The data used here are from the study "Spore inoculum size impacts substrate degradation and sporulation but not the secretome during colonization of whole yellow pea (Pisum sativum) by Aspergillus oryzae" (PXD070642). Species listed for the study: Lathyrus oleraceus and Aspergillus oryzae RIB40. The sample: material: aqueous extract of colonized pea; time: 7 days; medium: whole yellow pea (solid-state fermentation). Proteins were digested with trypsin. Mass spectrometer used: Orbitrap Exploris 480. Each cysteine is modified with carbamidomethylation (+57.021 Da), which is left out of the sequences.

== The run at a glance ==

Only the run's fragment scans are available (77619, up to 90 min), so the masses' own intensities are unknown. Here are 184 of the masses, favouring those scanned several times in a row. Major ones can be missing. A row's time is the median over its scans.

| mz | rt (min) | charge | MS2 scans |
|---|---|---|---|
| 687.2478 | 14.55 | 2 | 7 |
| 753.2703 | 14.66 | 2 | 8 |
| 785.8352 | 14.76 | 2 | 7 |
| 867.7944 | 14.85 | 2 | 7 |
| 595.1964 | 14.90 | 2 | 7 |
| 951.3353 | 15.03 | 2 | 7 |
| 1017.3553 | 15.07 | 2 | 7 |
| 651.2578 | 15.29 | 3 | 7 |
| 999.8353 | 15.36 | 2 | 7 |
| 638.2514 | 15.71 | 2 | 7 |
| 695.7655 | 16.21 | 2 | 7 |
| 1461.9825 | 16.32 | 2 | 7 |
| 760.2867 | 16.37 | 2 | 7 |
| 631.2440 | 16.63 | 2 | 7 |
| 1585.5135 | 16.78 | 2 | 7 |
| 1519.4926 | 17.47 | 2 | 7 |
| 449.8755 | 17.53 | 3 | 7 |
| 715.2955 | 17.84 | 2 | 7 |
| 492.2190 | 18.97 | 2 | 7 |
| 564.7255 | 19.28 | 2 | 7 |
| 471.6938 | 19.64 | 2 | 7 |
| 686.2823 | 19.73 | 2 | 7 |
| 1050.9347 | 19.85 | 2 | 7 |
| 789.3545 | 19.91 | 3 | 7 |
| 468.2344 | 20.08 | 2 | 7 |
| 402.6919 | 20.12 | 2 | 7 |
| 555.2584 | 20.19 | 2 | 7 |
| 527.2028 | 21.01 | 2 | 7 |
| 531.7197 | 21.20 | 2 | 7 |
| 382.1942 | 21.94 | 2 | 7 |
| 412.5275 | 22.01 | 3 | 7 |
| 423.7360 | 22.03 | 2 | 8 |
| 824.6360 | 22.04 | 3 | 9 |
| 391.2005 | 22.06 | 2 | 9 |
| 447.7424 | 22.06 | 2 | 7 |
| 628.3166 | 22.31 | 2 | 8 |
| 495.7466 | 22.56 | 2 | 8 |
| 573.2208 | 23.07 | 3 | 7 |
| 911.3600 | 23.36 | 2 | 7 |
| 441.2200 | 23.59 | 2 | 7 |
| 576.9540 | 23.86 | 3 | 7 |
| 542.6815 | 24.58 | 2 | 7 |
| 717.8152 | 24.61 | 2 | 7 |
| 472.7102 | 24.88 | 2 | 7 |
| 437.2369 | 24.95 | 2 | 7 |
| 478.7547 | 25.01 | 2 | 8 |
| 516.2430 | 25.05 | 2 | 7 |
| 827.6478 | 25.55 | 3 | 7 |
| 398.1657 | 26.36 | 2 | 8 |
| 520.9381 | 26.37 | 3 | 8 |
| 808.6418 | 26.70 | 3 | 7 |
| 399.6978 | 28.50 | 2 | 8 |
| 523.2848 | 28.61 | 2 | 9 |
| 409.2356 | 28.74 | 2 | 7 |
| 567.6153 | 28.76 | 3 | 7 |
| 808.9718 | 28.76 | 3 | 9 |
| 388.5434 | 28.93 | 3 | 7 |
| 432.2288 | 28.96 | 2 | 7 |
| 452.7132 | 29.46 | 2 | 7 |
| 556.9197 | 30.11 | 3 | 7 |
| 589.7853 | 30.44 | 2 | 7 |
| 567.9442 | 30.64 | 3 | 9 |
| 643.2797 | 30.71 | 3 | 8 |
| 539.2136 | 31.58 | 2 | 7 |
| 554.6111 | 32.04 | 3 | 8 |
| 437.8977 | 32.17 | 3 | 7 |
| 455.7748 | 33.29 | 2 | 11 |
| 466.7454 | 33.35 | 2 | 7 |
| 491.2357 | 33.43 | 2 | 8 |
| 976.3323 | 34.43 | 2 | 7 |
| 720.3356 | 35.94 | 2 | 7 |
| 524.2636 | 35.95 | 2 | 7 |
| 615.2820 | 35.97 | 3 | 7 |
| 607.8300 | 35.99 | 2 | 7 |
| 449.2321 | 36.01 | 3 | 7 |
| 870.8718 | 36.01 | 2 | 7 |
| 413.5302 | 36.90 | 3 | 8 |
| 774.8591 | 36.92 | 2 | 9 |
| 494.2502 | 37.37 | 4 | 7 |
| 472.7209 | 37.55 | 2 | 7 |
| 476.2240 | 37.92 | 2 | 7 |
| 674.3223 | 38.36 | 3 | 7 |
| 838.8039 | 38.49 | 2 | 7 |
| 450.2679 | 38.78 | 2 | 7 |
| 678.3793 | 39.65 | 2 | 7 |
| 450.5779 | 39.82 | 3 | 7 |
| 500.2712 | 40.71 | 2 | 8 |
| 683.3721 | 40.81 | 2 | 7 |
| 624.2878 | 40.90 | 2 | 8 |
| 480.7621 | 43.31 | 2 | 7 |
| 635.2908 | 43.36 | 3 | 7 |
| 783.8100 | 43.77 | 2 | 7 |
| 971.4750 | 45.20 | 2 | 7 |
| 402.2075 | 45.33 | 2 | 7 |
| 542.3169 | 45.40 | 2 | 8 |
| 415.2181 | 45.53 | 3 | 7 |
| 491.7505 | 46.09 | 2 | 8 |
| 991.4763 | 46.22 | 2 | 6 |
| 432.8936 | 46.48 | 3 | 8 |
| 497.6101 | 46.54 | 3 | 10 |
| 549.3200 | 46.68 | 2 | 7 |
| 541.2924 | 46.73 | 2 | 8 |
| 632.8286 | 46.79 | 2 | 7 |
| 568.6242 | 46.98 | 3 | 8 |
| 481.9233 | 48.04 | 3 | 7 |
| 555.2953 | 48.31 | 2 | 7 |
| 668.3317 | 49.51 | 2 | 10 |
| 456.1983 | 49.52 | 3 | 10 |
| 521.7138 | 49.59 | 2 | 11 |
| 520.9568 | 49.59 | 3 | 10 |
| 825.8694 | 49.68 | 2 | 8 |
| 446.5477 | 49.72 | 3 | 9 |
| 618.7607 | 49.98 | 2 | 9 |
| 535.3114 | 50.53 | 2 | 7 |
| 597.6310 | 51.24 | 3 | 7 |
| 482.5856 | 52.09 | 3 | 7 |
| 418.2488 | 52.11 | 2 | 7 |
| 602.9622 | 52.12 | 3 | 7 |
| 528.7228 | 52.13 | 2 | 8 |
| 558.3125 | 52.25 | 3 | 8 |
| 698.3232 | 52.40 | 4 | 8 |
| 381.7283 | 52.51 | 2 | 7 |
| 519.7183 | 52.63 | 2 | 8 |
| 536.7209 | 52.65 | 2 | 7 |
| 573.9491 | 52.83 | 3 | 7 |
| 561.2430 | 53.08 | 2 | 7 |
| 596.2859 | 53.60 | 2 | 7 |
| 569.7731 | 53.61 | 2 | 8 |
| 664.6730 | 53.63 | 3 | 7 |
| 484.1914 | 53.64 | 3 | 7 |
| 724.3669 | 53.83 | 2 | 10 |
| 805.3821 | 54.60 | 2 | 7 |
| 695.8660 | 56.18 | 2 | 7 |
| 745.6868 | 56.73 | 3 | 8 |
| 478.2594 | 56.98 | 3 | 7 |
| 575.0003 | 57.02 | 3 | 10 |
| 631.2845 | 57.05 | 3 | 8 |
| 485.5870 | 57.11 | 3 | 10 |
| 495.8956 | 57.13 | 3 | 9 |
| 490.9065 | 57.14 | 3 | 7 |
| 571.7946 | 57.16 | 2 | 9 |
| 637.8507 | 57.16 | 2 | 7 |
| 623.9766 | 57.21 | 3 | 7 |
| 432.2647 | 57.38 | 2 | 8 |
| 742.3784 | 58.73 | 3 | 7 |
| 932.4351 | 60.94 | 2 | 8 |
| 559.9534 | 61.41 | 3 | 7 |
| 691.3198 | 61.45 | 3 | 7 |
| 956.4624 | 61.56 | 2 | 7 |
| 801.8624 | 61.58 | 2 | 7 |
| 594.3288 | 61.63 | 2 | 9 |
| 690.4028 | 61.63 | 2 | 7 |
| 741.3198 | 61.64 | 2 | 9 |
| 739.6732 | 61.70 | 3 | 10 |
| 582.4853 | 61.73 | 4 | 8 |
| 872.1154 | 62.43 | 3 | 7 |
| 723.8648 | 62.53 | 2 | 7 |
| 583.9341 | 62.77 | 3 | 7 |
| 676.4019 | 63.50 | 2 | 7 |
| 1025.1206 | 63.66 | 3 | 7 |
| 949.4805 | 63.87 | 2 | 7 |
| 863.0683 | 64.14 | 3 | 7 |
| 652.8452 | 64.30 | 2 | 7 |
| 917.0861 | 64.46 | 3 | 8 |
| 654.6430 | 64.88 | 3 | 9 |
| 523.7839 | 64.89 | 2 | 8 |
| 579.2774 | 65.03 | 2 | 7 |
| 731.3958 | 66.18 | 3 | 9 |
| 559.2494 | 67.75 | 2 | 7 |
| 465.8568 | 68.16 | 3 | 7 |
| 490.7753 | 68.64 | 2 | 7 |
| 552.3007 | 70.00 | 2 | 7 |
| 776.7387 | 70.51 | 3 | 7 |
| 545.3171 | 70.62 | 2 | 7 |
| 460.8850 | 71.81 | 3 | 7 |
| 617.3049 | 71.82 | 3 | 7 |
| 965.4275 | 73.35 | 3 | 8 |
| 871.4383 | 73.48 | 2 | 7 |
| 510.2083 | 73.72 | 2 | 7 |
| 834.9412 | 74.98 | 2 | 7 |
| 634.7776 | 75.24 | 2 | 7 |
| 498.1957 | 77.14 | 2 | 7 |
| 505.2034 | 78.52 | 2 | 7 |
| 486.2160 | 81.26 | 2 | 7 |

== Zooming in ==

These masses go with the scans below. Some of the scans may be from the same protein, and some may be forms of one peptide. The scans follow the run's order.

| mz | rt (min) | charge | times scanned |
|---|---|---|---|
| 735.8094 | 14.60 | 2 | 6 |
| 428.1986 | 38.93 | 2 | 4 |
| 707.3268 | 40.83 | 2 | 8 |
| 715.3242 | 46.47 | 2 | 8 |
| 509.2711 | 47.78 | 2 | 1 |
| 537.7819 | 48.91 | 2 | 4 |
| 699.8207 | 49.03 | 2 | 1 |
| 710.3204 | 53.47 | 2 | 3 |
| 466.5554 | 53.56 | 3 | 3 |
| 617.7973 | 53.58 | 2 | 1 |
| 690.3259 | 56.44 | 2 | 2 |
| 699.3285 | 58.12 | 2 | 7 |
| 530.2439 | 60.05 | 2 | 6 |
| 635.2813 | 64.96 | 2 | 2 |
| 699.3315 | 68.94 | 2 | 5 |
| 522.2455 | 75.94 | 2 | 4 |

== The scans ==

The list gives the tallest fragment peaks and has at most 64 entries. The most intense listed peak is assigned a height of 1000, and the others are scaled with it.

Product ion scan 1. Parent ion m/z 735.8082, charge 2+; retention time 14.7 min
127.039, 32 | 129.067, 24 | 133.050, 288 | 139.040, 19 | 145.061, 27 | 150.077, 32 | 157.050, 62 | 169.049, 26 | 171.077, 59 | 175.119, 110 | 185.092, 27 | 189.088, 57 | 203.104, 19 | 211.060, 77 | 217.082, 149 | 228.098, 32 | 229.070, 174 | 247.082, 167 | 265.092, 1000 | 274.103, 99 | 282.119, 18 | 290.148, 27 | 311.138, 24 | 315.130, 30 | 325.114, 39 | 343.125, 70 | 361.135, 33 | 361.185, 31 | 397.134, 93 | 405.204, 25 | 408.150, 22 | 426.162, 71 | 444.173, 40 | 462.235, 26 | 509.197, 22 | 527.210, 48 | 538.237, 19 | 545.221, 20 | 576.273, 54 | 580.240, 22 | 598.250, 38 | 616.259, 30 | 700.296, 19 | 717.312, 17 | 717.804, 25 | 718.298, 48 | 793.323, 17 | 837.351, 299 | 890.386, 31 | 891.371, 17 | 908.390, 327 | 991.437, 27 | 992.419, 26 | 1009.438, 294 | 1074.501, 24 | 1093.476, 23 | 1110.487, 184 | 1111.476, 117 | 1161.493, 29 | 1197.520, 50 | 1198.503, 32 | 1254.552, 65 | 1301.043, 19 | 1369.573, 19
Best candidate: TDGSTTATCNTADR
Probability correct: 99%
Peak identities: 908.390 y(8); 837.351 y(7); 1009.438 y(9); 1110.487 y(10); 217.082 b(2); 175.119 y(1); 274.103 b(3); 343.125 b(4)-H2O; 1254.552 y(12); 189.088 a(2); 576.273 y(5); 1197.520 y(11); 718.298 y(6)-H2O; 444.173 b(5)-H2O; 361.135 b(4); 890.386 y(8)-H2O; 361.185 y(3); 616.259 b(7)-H2O; 185.092 internal TT-H2O; 290.148 y(2); 991.437 y(9)-H2O; 145.061 internal GS; 462.235 y(4); 992.419 y(9)-NH3; 545.221 b(6)-H2O; 203.104 internal TT; 1369.573 y(13); 891.371 y(8)-NH3; 717.312 b(8)-H2O

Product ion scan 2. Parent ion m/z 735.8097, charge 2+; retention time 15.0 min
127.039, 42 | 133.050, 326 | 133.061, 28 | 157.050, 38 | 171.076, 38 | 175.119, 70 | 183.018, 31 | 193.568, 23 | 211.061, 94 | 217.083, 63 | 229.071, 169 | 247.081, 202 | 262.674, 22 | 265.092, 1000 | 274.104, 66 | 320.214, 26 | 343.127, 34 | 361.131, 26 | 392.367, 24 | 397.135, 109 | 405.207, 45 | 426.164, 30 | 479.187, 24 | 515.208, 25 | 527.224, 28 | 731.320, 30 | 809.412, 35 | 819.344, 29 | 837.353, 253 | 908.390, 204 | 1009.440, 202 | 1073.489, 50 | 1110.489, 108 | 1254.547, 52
The same precursor as scan 1 and at about the same time. Recurring here: scan 1's b(2), b(3), y(1), y(7), y(8), y(9), y(10) and y(12).
Best candidate: TDGSTTATCNTADR
Probability correct: 99%
Peak identities: 837.353 y(7); 908.390 y(8); 1009.440 y(9); 1110.489 y(10); 175.119 y(1); 274.104 b(3); 217.083 b(2); 1254.547 y(12); 343.127 b(4)-H2O; 819.344 y(7)-H2O

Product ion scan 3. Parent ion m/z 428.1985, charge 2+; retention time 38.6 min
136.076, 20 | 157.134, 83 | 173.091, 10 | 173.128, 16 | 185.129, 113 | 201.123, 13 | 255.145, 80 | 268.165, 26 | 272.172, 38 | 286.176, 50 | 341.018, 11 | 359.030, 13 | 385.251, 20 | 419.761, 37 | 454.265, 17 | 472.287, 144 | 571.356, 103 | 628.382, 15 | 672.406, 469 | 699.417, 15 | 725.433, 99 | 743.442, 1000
Best candidate: LDYIQGM[+15.9949]
Probability correct: 40%
Peak identities: 136.076 immonium Y; 201.123 a(2)

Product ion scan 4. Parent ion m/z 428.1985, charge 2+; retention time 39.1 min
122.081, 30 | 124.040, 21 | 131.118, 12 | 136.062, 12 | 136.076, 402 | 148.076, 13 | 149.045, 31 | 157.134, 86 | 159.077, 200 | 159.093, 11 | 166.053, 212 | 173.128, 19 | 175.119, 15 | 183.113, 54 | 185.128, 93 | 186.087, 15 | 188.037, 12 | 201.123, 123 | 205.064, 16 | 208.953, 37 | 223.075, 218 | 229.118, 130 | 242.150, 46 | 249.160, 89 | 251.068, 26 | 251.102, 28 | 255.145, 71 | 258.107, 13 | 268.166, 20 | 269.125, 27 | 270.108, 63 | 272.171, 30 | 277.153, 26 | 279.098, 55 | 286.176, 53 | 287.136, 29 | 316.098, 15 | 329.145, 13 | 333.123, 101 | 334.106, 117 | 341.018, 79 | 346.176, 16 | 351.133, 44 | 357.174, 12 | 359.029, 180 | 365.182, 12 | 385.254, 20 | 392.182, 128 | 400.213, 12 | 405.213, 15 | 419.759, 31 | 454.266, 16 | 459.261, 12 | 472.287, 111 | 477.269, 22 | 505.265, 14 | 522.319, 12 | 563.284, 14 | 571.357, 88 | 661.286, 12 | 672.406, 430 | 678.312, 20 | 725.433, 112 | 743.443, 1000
Best candidate: LDYIQGM[+15.9949]
Probability correct: 99%
Peak identities: 136.076 immonium Y; 223.075 y(2); 166.053 y(1); 159.077 y(2)-CH4SO; 229.118 b(2); 392.182 b(3); 201.123 a(2); 334.106 y(3)-NH3; 333.123 y(3)-H2O; 351.133 y(3); 287.136 y(3)-CH4SO; 477.269 a(4); 678.312 y(6)-CH4SO; 205.064 y(2)-H2O; 405.213 internal YIQ; 563.284 y(5)-CH4SO; 505.265 b(4)

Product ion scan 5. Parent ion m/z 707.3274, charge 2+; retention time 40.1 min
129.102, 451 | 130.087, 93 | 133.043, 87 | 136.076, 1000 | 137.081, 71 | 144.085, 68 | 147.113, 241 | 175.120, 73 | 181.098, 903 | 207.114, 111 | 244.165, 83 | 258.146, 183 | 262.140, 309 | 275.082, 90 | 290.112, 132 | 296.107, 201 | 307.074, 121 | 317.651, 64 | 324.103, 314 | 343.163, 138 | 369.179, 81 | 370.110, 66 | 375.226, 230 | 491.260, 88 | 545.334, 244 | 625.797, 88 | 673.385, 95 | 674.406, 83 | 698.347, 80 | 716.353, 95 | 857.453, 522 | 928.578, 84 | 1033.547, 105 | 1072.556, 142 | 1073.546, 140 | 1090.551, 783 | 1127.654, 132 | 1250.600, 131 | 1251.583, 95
Best candidate: YCGGTW[+15.9949]QGIIDK
Probability correct: 70%
Peak identities: 136.076 immonium Y; 1090.551 y(10); 857.453 y(7)-H2O; 129.102 y(1)-H2O; 324.103 b(2); 262.140 y(2); 545.334 y(5); 147.113 y(1); 375.226 y(3); 296.107 a(2); 1072.556 y(10)-H2O; 1073.546 y(10)-NH3; 1250.600 y(11); 1033.547 y(9); 673.385 y(6); 130.087 y(1)-NH3; 275.082 internal CGG; 625.797 y(11)²⁺; 133.043 immonium C(cam); 137.081 immonium Y+i

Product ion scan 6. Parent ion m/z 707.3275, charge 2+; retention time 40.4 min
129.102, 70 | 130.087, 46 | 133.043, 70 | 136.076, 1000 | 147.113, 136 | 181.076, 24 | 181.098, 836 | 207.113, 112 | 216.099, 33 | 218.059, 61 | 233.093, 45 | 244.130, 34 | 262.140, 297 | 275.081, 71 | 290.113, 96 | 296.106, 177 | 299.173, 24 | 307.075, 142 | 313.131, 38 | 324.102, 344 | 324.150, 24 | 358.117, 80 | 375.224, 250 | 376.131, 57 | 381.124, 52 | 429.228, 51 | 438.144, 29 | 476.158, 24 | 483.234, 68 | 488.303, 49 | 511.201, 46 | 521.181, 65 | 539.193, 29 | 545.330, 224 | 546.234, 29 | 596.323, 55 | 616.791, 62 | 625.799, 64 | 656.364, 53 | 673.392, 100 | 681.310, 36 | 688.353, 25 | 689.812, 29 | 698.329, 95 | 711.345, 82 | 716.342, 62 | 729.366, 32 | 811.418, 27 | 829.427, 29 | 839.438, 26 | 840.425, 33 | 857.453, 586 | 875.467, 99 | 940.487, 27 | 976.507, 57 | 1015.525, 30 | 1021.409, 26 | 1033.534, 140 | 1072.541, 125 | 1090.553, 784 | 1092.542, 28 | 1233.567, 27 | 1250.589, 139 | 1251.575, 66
Best candidate: YCGGTW[+15.9949]QGIIDK
Probability correct: 90%
Peak identities: 136.076 immonium Y; 1090.553 y(10); 857.453 y(7)-H2O; 324.102 b(2); 262.140 y(2); 375.224 y(3); 545.330 y(5); 296.106 a(2); 1033.534 y(9); 1250.589 y(11); 147.113 y(1); 1072.541 y(10)-H2O; 673.392 y(6); 875.467 y(7); 698.329 prec-H2O²⁺; 275.081 internal CGG; 129.102 y(1)-H2O; 133.043 immonium C(cam); 521.181 b(5)-H2O; 625.799 y(11)²⁺; 616.791 y(11)-H2O²⁺; 218.059 internal CG; 376.131 internal CGGT; 976.507 y(8); 656.364 y(6)-NH3; 381.124 b(3); 429.228 y(7)-H2O²⁺; 511.201 a(5); 130.087 y(1)-NH3; 244.130 y(2)-H2O; 216.099 internal GGT; 1015.525 y(9)-H2O; 539.193 b(5); 438.144 b(4); 1233.567 y(11)-NH3; 299.173 internal QGI

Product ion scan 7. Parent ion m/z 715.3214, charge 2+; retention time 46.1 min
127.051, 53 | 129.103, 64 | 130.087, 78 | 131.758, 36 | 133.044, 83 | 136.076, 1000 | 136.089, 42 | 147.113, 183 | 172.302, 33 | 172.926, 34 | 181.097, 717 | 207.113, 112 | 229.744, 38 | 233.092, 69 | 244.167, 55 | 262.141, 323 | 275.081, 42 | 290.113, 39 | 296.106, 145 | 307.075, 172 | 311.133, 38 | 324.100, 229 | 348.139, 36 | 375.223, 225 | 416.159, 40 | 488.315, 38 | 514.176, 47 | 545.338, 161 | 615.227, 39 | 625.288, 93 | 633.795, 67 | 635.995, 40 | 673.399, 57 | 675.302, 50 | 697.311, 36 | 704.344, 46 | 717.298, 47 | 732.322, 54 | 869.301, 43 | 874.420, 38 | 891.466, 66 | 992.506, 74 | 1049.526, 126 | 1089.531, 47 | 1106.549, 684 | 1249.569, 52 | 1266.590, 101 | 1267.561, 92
Relative to scan 6, this peptide measures about 15.99 Da heavier. Recurring here: scan 6's b(2), y(1), y(2), y(3), y(5) and y(6). Moved by the same mass: scan 6's y(7) to 891.466, y(8) to 992.506, y(9) to 1049.526, y(10) to 1106.549, y(11) to 1266.590.
Best candidate: YCGGTW[+31.9898]QGIIDK
Probability correct: 90%
Peak identities: 136.076 immonium Y; 1106.549 y(10); 262.141 y(2); 324.100 b(2); 375.223 y(3); 147.113 y(1); 545.338 y(5); 296.106 a(2); 1049.526 y(9); 1266.590 y(11); 625.288 y(11)-NH3²⁺; 133.044 immonium C(cam); 130.087 y(1)-NH3; 992.506 y(8); 633.795 y(11)²⁺; 891.466 y(7); 129.103 y(1)-H2O; 673.399 y(6); 1249.569 y(11)-NH3; 1089.531 y(10)-NH3; 275.081 internal CGG; 874.420 y(7)-NH3; 488.315 y(4)

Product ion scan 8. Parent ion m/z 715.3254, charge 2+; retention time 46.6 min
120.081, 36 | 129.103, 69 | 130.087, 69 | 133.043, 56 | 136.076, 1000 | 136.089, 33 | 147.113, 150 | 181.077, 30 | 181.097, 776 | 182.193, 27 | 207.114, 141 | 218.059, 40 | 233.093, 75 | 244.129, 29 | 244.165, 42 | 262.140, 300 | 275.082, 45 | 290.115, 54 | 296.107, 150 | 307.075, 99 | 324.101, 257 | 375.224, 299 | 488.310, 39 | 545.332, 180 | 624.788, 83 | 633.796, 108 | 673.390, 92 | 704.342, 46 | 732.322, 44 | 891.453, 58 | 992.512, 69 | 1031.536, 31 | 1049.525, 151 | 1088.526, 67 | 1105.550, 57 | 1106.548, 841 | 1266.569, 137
The same precursor as scan 7 and at about the same time. The peaks in common include that scan's y(5), y(6), y(7), y(8), y(9), y(10), y(11) and y(11)²⁺.
Best candidate: YCGGTW[+31.9898]QGIIDK
Probability correct: 90%
Peak identities: 136.076 immonium Y; 1106.548 y(10); 262.140 y(2); 375.224 y(3); 324.101 b(2); 545.332 y(5); 1049.525 y(9); 296.107 a(2); 147.113 y(1); 1266.569 y(11); 633.796 y(11)²⁺; 673.390 y(6); 624.788 y(11)-H2O²⁺; 130.087 y(1)-NH3; 992.512 y(8); 129.103 y(1)-H2O; 1088.526 y(10)-H2O; 891.453 y(7); 133.043 immonium C(cam); 275.082 internal CGG; 218.059 internal CG; 488.310 y(4); 244.129 y(2)-H2O

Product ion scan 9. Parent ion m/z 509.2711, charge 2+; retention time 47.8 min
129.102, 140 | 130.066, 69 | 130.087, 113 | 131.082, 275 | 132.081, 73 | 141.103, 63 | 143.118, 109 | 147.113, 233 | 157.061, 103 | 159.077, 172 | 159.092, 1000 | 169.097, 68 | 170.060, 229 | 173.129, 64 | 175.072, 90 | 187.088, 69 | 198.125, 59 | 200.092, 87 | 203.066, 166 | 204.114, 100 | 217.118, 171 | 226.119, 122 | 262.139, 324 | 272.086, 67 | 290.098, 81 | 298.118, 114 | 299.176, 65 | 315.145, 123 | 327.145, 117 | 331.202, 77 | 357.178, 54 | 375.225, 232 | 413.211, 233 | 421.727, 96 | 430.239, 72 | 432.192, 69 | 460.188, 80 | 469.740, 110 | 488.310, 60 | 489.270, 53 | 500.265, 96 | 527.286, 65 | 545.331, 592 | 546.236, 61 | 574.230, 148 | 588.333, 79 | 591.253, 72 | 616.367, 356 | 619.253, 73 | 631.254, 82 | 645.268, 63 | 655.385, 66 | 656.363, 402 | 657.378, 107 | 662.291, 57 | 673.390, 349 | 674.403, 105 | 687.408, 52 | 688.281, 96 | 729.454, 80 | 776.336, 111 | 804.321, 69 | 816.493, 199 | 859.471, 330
Against scan 6, the neutral mass is about 396.11 Da lighter. Recurring here: scan 6's y(1), y(2), y(3), y(5) and y(6).
Best candidate: GTWQGIIDK
Probability correct: 99%
Peak identities: 159.092 immonium W; 545.331 y(5); 656.363 y(6)-NH3; 673.390 y(6); 859.471 y(7); 262.139 y(2); 131.082 a(2); 147.113 y(1); 375.225 y(3); 159.077 b(2); 129.102 y(1)-H2O; 315.145 internal WQ; 327.145 b(3)-H2O; 130.087 y(1)-NH3; 500.265 prec-H2O²⁺; 421.727 y(7)-NH3²⁺; 430.239 y(7)²⁺; 655.385 y(6)-H2O; 488.310 y(4)

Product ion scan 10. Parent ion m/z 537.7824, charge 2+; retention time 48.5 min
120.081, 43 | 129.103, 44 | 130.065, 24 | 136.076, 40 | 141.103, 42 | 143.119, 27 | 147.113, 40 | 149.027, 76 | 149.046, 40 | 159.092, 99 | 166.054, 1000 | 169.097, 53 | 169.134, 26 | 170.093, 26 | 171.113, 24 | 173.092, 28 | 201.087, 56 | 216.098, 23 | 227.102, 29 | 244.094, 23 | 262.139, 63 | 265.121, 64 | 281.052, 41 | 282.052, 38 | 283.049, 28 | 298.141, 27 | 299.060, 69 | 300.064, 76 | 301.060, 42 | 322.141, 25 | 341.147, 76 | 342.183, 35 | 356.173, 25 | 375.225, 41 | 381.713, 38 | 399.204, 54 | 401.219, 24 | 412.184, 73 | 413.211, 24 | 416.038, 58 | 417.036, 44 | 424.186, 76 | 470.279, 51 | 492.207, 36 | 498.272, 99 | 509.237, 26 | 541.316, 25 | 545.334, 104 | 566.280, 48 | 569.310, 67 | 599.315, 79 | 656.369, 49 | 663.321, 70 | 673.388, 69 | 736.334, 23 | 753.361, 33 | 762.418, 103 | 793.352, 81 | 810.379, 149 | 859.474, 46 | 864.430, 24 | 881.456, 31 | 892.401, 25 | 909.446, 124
Relative to scan 9, this peptide measures about 57.02 Da heavier. Recurring here: scan 9's y(1), y(2), y(3), y(5), y(6) and y(7). Moved by the same mass: that scan's b(2) to 216.098 (b(3) here).
Best candidate: GGTWQGIIDK
Probability correct: 90%
Peak identities: 545.334 y(5); 159.092 immonium W; 673.388 y(6); 262.139 y(2); 656.369 y(6)-NH3; 859.474 y(7); 129.103 y(1)-H2O; 375.225 y(3); 147.113 y(1); 216.098 b(3)

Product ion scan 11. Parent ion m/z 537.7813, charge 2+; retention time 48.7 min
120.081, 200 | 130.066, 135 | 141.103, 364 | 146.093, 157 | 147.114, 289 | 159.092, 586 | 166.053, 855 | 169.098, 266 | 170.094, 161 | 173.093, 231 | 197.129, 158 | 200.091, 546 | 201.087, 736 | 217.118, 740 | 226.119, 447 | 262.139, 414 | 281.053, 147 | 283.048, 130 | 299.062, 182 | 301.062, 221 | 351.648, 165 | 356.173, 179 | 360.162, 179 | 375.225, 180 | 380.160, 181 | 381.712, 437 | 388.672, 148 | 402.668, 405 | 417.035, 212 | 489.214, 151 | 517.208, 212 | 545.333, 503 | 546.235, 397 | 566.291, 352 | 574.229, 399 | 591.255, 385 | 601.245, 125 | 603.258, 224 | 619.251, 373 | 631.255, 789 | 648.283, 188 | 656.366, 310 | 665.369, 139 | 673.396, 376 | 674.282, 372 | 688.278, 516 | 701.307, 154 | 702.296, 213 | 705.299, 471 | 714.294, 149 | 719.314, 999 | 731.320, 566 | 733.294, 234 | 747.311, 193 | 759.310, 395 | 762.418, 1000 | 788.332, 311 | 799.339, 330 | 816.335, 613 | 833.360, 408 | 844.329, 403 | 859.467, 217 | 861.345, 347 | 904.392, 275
The same precursor as scan 10 and at about the same time. Recurring here: scan 10's y(1), y(2), y(3), y(5), y(6) and y(7).
Best candidate: GGTWQGIIDK
Probability correct: 90%
Peak identities: 159.092 immonium W; 545.333 y(5); 262.139 y(2); 673.396 y(6); 656.366 y(6)-NH3; 147.114 y(1); 859.467 y(7); 375.225 y(3)

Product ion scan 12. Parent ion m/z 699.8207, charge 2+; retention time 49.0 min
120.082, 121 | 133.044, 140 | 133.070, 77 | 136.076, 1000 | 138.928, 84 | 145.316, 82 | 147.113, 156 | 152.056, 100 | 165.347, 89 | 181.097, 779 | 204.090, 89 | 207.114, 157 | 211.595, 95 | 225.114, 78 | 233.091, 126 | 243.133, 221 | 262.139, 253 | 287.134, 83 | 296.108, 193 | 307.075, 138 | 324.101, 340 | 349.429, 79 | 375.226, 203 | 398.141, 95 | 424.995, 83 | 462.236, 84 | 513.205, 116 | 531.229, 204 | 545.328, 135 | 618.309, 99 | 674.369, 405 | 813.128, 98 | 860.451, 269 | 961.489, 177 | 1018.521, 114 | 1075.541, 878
Relative to scan 6, the neutral mass is about 15.01 Da lighter. The peaks in common include that scan's b(2), y(1), y(2), y(3) and y(5). Shifted by that mass: scan 6's y(7) to 860.451, y(8) to 961.489, y(9) to 1018.521, y(10) to 1075.541.
Best candidate: YCGGTWQ[+0.9840]GIIDK
Probability correct: 99%
Peak identities: 136.076 immonium Y; 1075.541 y(10); 674.369 y(6); 324.101 b(2); 860.451 y(7); 262.139 y(2); 375.226 y(3); 296.108 a(2); 961.489 y(8); 147.113 y(1); 133.044 immonium C(cam); 545.328 y(5); 1018.521 y(9)

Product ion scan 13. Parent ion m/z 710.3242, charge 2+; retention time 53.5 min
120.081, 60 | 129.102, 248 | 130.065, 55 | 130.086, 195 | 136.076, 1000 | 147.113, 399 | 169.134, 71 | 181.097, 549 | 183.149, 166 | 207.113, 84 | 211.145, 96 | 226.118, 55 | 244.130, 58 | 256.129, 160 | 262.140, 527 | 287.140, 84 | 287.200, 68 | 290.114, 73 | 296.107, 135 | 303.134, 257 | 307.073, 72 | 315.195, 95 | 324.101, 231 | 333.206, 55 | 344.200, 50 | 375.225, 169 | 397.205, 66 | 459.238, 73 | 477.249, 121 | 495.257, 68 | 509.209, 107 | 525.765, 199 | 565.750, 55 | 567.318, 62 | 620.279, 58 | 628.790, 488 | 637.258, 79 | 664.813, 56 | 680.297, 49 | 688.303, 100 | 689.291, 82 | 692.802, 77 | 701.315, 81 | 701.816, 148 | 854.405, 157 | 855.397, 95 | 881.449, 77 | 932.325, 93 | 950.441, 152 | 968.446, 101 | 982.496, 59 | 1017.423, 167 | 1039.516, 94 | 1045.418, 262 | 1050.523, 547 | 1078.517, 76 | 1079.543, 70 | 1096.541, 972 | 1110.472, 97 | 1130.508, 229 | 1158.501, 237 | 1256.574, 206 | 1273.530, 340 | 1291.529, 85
Best candidate: no reliable match

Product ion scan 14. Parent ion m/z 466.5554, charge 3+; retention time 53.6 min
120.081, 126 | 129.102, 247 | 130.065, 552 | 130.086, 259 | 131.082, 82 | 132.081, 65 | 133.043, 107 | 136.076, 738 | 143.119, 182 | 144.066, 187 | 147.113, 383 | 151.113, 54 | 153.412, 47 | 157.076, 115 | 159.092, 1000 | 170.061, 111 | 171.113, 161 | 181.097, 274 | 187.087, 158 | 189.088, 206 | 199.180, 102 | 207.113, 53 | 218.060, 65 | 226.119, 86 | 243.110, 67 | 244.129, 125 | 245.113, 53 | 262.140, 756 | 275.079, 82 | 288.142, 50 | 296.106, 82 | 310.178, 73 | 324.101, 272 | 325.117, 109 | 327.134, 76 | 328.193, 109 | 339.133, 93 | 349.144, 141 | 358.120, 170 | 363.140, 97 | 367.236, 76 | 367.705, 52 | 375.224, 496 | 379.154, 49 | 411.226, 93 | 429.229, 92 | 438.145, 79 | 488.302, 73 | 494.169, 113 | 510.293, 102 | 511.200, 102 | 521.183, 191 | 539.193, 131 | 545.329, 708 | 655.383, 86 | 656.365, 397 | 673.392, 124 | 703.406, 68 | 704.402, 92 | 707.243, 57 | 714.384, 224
Compared with scan 12, the neutral mass is about 0.98 Da lighter. Recurring here: scan 12's b(2), y(1), y(2), y(3) and y(5). Shifted by that mass: that scan's y(6) to 673.392.
Best candidate: YCGGTWQGIIDK
Probability correct: 99%
Peak identities: 159.092 immonium W; 262.140 y(2); 136.076 immonium Y; 545.329 y(5); 375.224 y(3); 656.365 y(6)-NH3; 147.113 y(1); 324.101 b(2); 130.086 y(1)-NH3; 129.102 y(1)-H2O; 521.183 b(5)-H2O; 143.119 internal GI-CO; 171.113 internal GI; 539.193 b(5); 244.129 y(2)-H2O; 673.392 y(6); 328.193 y(6)-H2O²⁺; 133.043 immonium C(cam); 511.200 a(5); 655.383 y(6)-H2O; 275.079 internal CGG; 296.106 a(2); 438.145 b(4); 218.060 internal CG; 245.113 y(2)-NH3

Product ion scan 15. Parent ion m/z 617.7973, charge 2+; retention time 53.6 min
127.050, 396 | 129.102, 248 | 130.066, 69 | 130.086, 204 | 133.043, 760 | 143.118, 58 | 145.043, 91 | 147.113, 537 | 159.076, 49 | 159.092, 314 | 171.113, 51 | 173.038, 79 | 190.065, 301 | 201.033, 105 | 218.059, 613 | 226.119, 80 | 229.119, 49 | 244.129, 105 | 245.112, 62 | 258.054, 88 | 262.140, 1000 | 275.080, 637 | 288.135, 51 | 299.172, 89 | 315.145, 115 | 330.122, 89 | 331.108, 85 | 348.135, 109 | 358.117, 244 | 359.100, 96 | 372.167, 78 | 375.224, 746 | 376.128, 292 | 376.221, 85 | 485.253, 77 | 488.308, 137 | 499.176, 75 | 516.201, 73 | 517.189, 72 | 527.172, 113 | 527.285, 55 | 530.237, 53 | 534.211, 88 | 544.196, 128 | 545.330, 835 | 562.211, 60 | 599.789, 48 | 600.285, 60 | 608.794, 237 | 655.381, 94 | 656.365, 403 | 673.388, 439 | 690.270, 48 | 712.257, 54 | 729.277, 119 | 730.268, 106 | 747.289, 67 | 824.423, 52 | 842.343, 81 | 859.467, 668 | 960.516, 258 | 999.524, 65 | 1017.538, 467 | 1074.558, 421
Against scan 10, the neutral mass is about 160.03 Da heavier. The peaks in common include that scan's y(1), y(2), y(3), y(5), y(6) and y(7). Shifted by that mass: scan 10's b(3) to 376.128 (b(4) here).
Best candidate: CGGTWQGIIDK
Probability correct: 99%
Peak identities: 262.140 y(2); 545.330 y(5); 133.043 a(1); 375.224 y(3); 859.467 y(7); 275.080 b(3); 218.059 b(2); 147.113 y(1); 1017.538 y(9); 673.388 y(6); 1074.558 y(10); 656.365 y(6)-NH3; 159.092 immonium W; 190.065 a(2); 376.128 b(4); 960.516 y(8); 129.102 y(1)-H2O; 358.117 b(4)-H2O; 608.794 prec-H2O²⁺; 130.086 y(1)-NH3; 488.308 y(4); 544.196 b(5)-H2O; 729.277 b(7)-H2O; 315.145 internal WQ; 348.135 a(4); 730.268 b(7)-NH3; 244.129 y(2)-H2O; 655.381 y(6)-H2O; 299.172 internal QGI; 534.211 a(5); 372.167 internal WQG; 485.253 internal WQGI; 747.289 b(7); 999.524 y(9)-H2O; 245.112 y(2)-NH3; 562.211 b(5); 143.118 internal GI-CO; 171.113 internal GI; 288.135 internal TW; 159.076 internal GT; 229.119 internal ID; 690.270 b(6)

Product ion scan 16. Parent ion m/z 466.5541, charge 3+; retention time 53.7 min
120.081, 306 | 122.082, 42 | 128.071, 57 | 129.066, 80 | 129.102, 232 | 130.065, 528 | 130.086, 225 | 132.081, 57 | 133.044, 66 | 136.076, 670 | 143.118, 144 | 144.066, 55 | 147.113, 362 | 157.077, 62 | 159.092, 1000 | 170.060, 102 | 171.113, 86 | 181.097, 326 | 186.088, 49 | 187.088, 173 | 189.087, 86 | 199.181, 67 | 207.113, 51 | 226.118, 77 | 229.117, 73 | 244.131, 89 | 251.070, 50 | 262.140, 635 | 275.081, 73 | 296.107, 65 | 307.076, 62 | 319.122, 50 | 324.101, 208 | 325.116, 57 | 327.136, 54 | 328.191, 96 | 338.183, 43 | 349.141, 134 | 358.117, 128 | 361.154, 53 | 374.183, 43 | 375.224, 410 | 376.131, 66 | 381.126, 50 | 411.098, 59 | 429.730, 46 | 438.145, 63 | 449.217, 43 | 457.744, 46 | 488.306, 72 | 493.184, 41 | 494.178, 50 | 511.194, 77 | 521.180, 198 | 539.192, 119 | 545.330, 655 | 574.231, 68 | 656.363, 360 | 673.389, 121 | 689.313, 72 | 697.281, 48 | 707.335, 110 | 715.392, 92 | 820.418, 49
The same precursor as scan 14 and at about the same time. The peaks in common include that scan's b(2), b(4), b(5), y(1), y(2), y(3), y(5) and y(6).
Best candidate: YCGGTWQGIIDK
Probability correct: 99%
Peak identities: 159.092 immonium W; 136.076 immonium Y; 545.330 y(5); 262.140 y(2); 375.224 y(3); 147.113 y(1); 656.363 y(6)-NH3; 129.102 y(1)-H2O; 130.086 y(1)-NH3; 324.101 b(2); 521.180 b(5)-H2O; 143.118 internal GI-CO; 673.389 y(6); 539.192 b(5); 328.191 y(6)-H2O²⁺; 244.131 y(2)-H2O; 171.113 internal GI; 511.194 a(5); 275.081 internal CGG; 229.117 internal ID; 488.306 y(4); 133.044 immonium C(cam); 376.131 internal CGGT; 296.107 a(2); 438.145 b(4); 381.126 b(3); 186.088 internal QG

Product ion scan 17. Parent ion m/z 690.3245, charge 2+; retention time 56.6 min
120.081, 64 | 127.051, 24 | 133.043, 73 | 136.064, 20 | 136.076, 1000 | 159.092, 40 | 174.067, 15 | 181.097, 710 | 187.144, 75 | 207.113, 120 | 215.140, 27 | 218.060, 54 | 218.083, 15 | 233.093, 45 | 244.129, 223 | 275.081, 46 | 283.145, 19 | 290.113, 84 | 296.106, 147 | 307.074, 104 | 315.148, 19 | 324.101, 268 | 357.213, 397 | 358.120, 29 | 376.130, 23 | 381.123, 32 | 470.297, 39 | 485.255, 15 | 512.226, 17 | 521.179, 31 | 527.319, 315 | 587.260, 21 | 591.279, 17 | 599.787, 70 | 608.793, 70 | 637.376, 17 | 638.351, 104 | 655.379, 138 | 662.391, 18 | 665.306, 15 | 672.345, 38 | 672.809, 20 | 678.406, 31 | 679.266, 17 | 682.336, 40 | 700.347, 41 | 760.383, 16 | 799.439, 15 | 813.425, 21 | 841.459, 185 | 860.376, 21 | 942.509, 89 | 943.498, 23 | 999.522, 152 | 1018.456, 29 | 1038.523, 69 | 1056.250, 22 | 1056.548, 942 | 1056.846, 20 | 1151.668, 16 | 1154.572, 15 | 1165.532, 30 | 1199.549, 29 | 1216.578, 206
Relative to scan 16, the neutral mass is about 18.01 Da lighter. Shared peaks include that scan's b(2) and b(3). Shifted by that mass: that scan's y(2) to 244.129, y(3) to 357.213, y(4) to 470.297, y(5) to 527.319, y(6) to 655.379.
Best candidate: YCGGTWQGIID[-18.0106]K
Probability correct: 90%
Peak identities: 136.076 immonium Y; 1056.548 y(10); 357.213 y(3); 527.319 y(5); 324.101 b(2); 244.129 y(2); 1216.578 y(11); 841.459 y(7); 999.522 y(9); 296.106 a(2); 655.379 y(6); 638.351 y(6)-NH3; 942.509 y(8); 133.043 immonium C(cam); 608.793 y(11)²⁺; 599.787 y(11)-H2O²⁺; 218.060 internal CG; 275.081 internal CGG; 159.092 immonium W; 470.297 y(4); 381.123 b(3); 521.179 b(5)-H2O; 1199.549 y(11)-NH3; 376.130 internal CGGT; 315.148 internal WQ

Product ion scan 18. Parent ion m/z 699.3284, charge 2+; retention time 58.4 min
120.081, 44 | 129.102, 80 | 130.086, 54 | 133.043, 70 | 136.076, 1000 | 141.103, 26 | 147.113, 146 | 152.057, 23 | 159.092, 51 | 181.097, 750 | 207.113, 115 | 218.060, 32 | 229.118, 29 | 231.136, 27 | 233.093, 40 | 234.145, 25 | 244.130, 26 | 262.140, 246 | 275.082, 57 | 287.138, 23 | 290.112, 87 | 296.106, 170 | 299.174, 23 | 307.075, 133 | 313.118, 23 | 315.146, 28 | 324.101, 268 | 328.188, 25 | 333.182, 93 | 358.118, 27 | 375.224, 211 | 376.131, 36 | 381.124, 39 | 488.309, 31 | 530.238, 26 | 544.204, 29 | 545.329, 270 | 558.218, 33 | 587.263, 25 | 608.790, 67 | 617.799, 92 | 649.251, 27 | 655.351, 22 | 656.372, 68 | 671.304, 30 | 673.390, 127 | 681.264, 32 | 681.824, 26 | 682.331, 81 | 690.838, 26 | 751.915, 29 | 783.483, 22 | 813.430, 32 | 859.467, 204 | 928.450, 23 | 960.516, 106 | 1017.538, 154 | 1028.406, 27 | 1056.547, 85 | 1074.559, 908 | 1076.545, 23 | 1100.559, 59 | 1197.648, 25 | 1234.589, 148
The same neutral mass as scan 16, at another charge, but 5 min later. Shared peaks include that scan's b(2), b(3), y(1), y(2), y(3), y(4), y(5) and y(6).
Best candidate: YCGGTWQGIIDK
Probability correct: 99%
Peak identities: 136.076 immonium Y; 1074.559 y(10); 545.329 y(5); 324.101 b(2); 262.140 y(2); 375.224 y(3); 859.467 y(7); 296.106 a(2); 1017.538 y(9); 1234.589 y(11); 147.113 y(1); 673.390 y(6); 960.516 y(8); 617.799 y(11)²⁺; 1056.547 y(10)-H2O; 129.102 y(1)-H2O; 133.043 immonium C(cam); 608.790 y(11)-H2O²⁺; 275.082 internal CGG; 130.086 y(1)-NH3; 159.092 immonium W; 381.124 b(3); 376.131 internal CGGT; 218.060 internal CG; 488.309 y(4); 229.118 internal ID; 315.146 internal WQ; 244.130 y(2)-H2O; 299.174 internal QGI

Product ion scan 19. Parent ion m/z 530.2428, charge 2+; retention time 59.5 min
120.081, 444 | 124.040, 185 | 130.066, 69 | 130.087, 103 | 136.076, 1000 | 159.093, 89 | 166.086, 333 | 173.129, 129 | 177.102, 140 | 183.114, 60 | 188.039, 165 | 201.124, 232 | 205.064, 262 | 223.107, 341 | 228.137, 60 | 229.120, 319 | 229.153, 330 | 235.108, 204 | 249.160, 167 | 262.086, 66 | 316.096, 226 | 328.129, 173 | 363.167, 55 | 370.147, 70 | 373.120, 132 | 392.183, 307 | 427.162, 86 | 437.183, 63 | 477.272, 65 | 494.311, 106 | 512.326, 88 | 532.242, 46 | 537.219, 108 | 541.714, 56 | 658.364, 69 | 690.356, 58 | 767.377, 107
Against scan 4, the neutral mass is about 204.09 Da heavier. The peaks in common include scan 4's b(2) and b(3). Moved by the same mass: that scan's y(1) to 370.147 (y(3) here), y(2) to 427.162 (y(4) here).
Best candidate: LDYIQGM[+15.9949]GF
Probability correct: 99%
Peak identities: 136.076 immonium Y; 120.081 immonium F; 223.107 y(2); 166.086 y(1); 229.120 b(2); 392.183 b(3); 205.064 internal GM[+15.9949]; 201.124 a(2); 767.377 y(7)-CH4SO; 427.162 y(4); 370.147 y(3); 262.086 internal GM[+15.9949]G; 690.356 b(6); 363.167 y(4)-CH4SO

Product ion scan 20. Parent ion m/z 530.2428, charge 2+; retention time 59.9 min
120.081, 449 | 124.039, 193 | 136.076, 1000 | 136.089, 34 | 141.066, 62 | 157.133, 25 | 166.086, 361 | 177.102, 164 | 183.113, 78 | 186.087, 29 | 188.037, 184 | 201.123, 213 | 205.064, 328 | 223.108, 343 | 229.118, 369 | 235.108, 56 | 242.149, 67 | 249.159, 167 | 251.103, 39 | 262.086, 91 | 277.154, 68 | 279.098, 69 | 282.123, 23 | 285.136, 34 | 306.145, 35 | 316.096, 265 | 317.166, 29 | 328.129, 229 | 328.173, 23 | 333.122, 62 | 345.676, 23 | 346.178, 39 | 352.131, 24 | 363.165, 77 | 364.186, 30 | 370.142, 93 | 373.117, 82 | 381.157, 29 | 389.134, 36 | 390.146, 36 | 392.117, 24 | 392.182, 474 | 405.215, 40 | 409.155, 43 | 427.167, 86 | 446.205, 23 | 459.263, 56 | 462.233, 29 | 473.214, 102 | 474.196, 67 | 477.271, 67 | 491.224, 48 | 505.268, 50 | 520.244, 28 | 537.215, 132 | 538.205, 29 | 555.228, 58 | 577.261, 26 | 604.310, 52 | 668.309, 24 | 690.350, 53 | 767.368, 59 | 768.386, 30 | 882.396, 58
Same precursor as scan 19 and at about the same time. Shared peaks include that scan's b(2), b(3), b(6), y(1), y(2), y(3) and y(4).
Best candidate: LDYIQGM[+15.9949]GF
Probability correct: 99%
Peak identities: 136.076 immonium Y; 392.182 b(3); 120.081 immonium F; 229.118 b(2); 166.086 y(1); 223.108 y(2); 205.064 internal GM[+15.9949]; 201.123 a(2); 249.159 internal YI-CO; 370.142 y(3); 262.086 internal GM[+15.9949]G; 427.167 y(4); 363.165 y(4)-CH4SO; 279.098 internal DY; 277.154 internal YI; 477.271 a(4); 242.149 internal IQ; 333.122 internal QGM[+15.9949]; 555.228 y(5); 882.396 y(8)-CH4SO; 690.350 b(6); 604.310 y(6)-CH4SO; 505.268 b(4); 491.224 y(5)-CH4SO; 409.155 y(4)-H2O; 405.215 internal YIQ; 251.103 internal DY-CO; 390.146 internal QGM[+15.9949]G; 306.145 y(3)-CH4SO; 364.186 a(3); 462.233 internal YIQG; 538.205 y(5)-NH3; 186.087 internal QG; 520.244 internal DYIQ; 352.131 y(3)-H2O; 668.309 y(6); 446.205 internal IQGM[+15.9949]

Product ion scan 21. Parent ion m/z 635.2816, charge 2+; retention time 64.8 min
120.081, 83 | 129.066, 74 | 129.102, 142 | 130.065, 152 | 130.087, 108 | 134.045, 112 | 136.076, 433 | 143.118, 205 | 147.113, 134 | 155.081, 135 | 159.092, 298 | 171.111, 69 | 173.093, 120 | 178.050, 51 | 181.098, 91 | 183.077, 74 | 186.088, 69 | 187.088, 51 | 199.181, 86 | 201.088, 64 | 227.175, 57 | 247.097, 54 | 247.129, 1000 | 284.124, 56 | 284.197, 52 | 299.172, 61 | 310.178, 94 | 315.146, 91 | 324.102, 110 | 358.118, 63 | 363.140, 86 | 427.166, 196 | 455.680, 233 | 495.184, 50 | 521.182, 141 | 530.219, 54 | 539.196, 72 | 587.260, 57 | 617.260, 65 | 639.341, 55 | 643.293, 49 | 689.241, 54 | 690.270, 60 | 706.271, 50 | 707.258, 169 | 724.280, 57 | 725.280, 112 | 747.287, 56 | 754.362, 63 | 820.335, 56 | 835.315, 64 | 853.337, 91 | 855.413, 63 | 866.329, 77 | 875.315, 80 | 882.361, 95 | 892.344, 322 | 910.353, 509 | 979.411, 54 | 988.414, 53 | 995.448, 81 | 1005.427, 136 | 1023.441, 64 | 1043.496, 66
Against scan 16, the neutral mass is about 128.09 Da lighter. Shared peaks include that scan's b(2) and b(5). Shifted by that mass: scan 16's y(2) to 134.045 (y(1) here), y(3) to 247.129 (y(2) here).
Best candidate: YCGGTWQGIID
Probability correct: 99%
Peak identities: 247.129 y(2); 910.353 b(8); 136.076 immonium Y; 892.344 b(8)-H2O; 159.092 immonium W; 707.258 b(6)-H2O; 521.182 b(5)-H2O; 1005.427 b(9)-H2O; 725.280 b(6); 134.045 y(1); 324.102 b(2); 882.361 a(8); 853.337 b(7); 315.146 internal WQ; 199.181 internal II-CO; 995.448 a(9); 539.196 b(5); 186.088 internal QG; 1023.441 b(9); 835.315 b(7)-H2O; 299.172 internal QGI; 227.175 internal II; 284.197 internal GII

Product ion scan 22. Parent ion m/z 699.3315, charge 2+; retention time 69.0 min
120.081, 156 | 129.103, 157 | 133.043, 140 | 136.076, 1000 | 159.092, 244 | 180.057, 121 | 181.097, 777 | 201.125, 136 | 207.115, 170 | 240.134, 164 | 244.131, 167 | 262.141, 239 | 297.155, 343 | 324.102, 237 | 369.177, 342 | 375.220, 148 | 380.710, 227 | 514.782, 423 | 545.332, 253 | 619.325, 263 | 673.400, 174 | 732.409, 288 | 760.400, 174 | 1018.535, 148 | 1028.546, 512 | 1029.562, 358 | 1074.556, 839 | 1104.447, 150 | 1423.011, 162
Same neutral mass as scan 14, at another charge, but 15 min later. Shared peaks include scan 14's b(2), y(2), y(3), y(5) and y(6).
Best candidate: YCGGTWQGIIDK
Probability correct: 90%
Peak identities: 136.076 immonium Y; 1074.556 y(10); 545.332 y(5); 159.092 immonium W; 262.141 y(2); 324.102 b(2); 673.400 y(6); 244.131 y(2)-H2O; 129.103 y(1)-H2O; 375.220 y(3); 133.043 immonium C(cam)

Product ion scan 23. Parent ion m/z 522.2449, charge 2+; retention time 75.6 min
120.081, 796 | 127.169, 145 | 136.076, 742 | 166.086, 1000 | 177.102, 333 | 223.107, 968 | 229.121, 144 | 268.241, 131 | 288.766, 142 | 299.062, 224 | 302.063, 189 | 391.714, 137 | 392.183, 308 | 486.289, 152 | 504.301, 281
Compared with scan 19, this peptide measures about 16.00 Da lighter. Shared peaks include that scan's b(2), b(3), y(1) and y(2).
Best candidate: LDYIQGMGF
Probability correct: 98%
Peak identities: 166.086 y(1); 223.107 y(2); 120.081 immonium F; 136.076 immonium Y; 392.183 b(3); 229.121 b(2)

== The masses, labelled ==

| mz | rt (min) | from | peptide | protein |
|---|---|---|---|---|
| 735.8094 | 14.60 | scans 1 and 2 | TDGSTTATCNTADR | amy3 |
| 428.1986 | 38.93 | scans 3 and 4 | LDYIQGM[+15.9949] | amy3 (or a close relative) |
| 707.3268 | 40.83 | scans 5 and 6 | YCGGTW[+15.9949]QGIIDK | amy3 (or a close relative) |
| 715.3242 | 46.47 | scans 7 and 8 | YCGGTW[+31.9898]QGIIDK | amy3 (or a close relative) |
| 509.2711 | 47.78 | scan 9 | GTWQGIIDK | amy3 (or a close relative) |
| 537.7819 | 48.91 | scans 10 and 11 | GGTWQGIIDK | amy3 (or a close relative) |
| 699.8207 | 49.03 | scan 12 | YCGGTWQ[+0.9840]GIIDK | amy3 (or a close relative) |
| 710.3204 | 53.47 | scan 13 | no label | - |
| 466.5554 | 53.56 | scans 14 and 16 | YCGGTWQGIIDK | amy3 (or a close relative) |
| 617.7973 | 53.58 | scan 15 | CGGTWQGIIDK | amy3 (or a close relative) |
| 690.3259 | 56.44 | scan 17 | YCGGTWQGIID[-18.0106]K | amy3 (or a close relative) |
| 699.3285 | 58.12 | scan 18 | YCGGTWQGIIDK | amy3 (or a close relative) |
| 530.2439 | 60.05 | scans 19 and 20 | LDYIQGM[+15.9949]GF | amy3 (or a close relative) |
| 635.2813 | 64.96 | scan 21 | YCGGTWQGIID | amy3 (or a close relative) |
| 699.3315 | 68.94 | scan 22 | YCGGTWQGIIDK | amy3 (or a close relative) |
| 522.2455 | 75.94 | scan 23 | LDYIQGMGF | amy3 (or a close relative) |

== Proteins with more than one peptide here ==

- Scans 1, 2, 4, 6, 7, 8, 9, 10, 11, 12, 14, 15, 16, 17, 18, 19, 20, 21, 22 and 23: 8 peptides of Alpha-amylase A type-3 (amy3, P0C1B4). These scans cover residues 43-56 and 58-78 of its 499 residues. 7 of the peptides could also come from a close relative. Scans 3 and 5 may belong here too.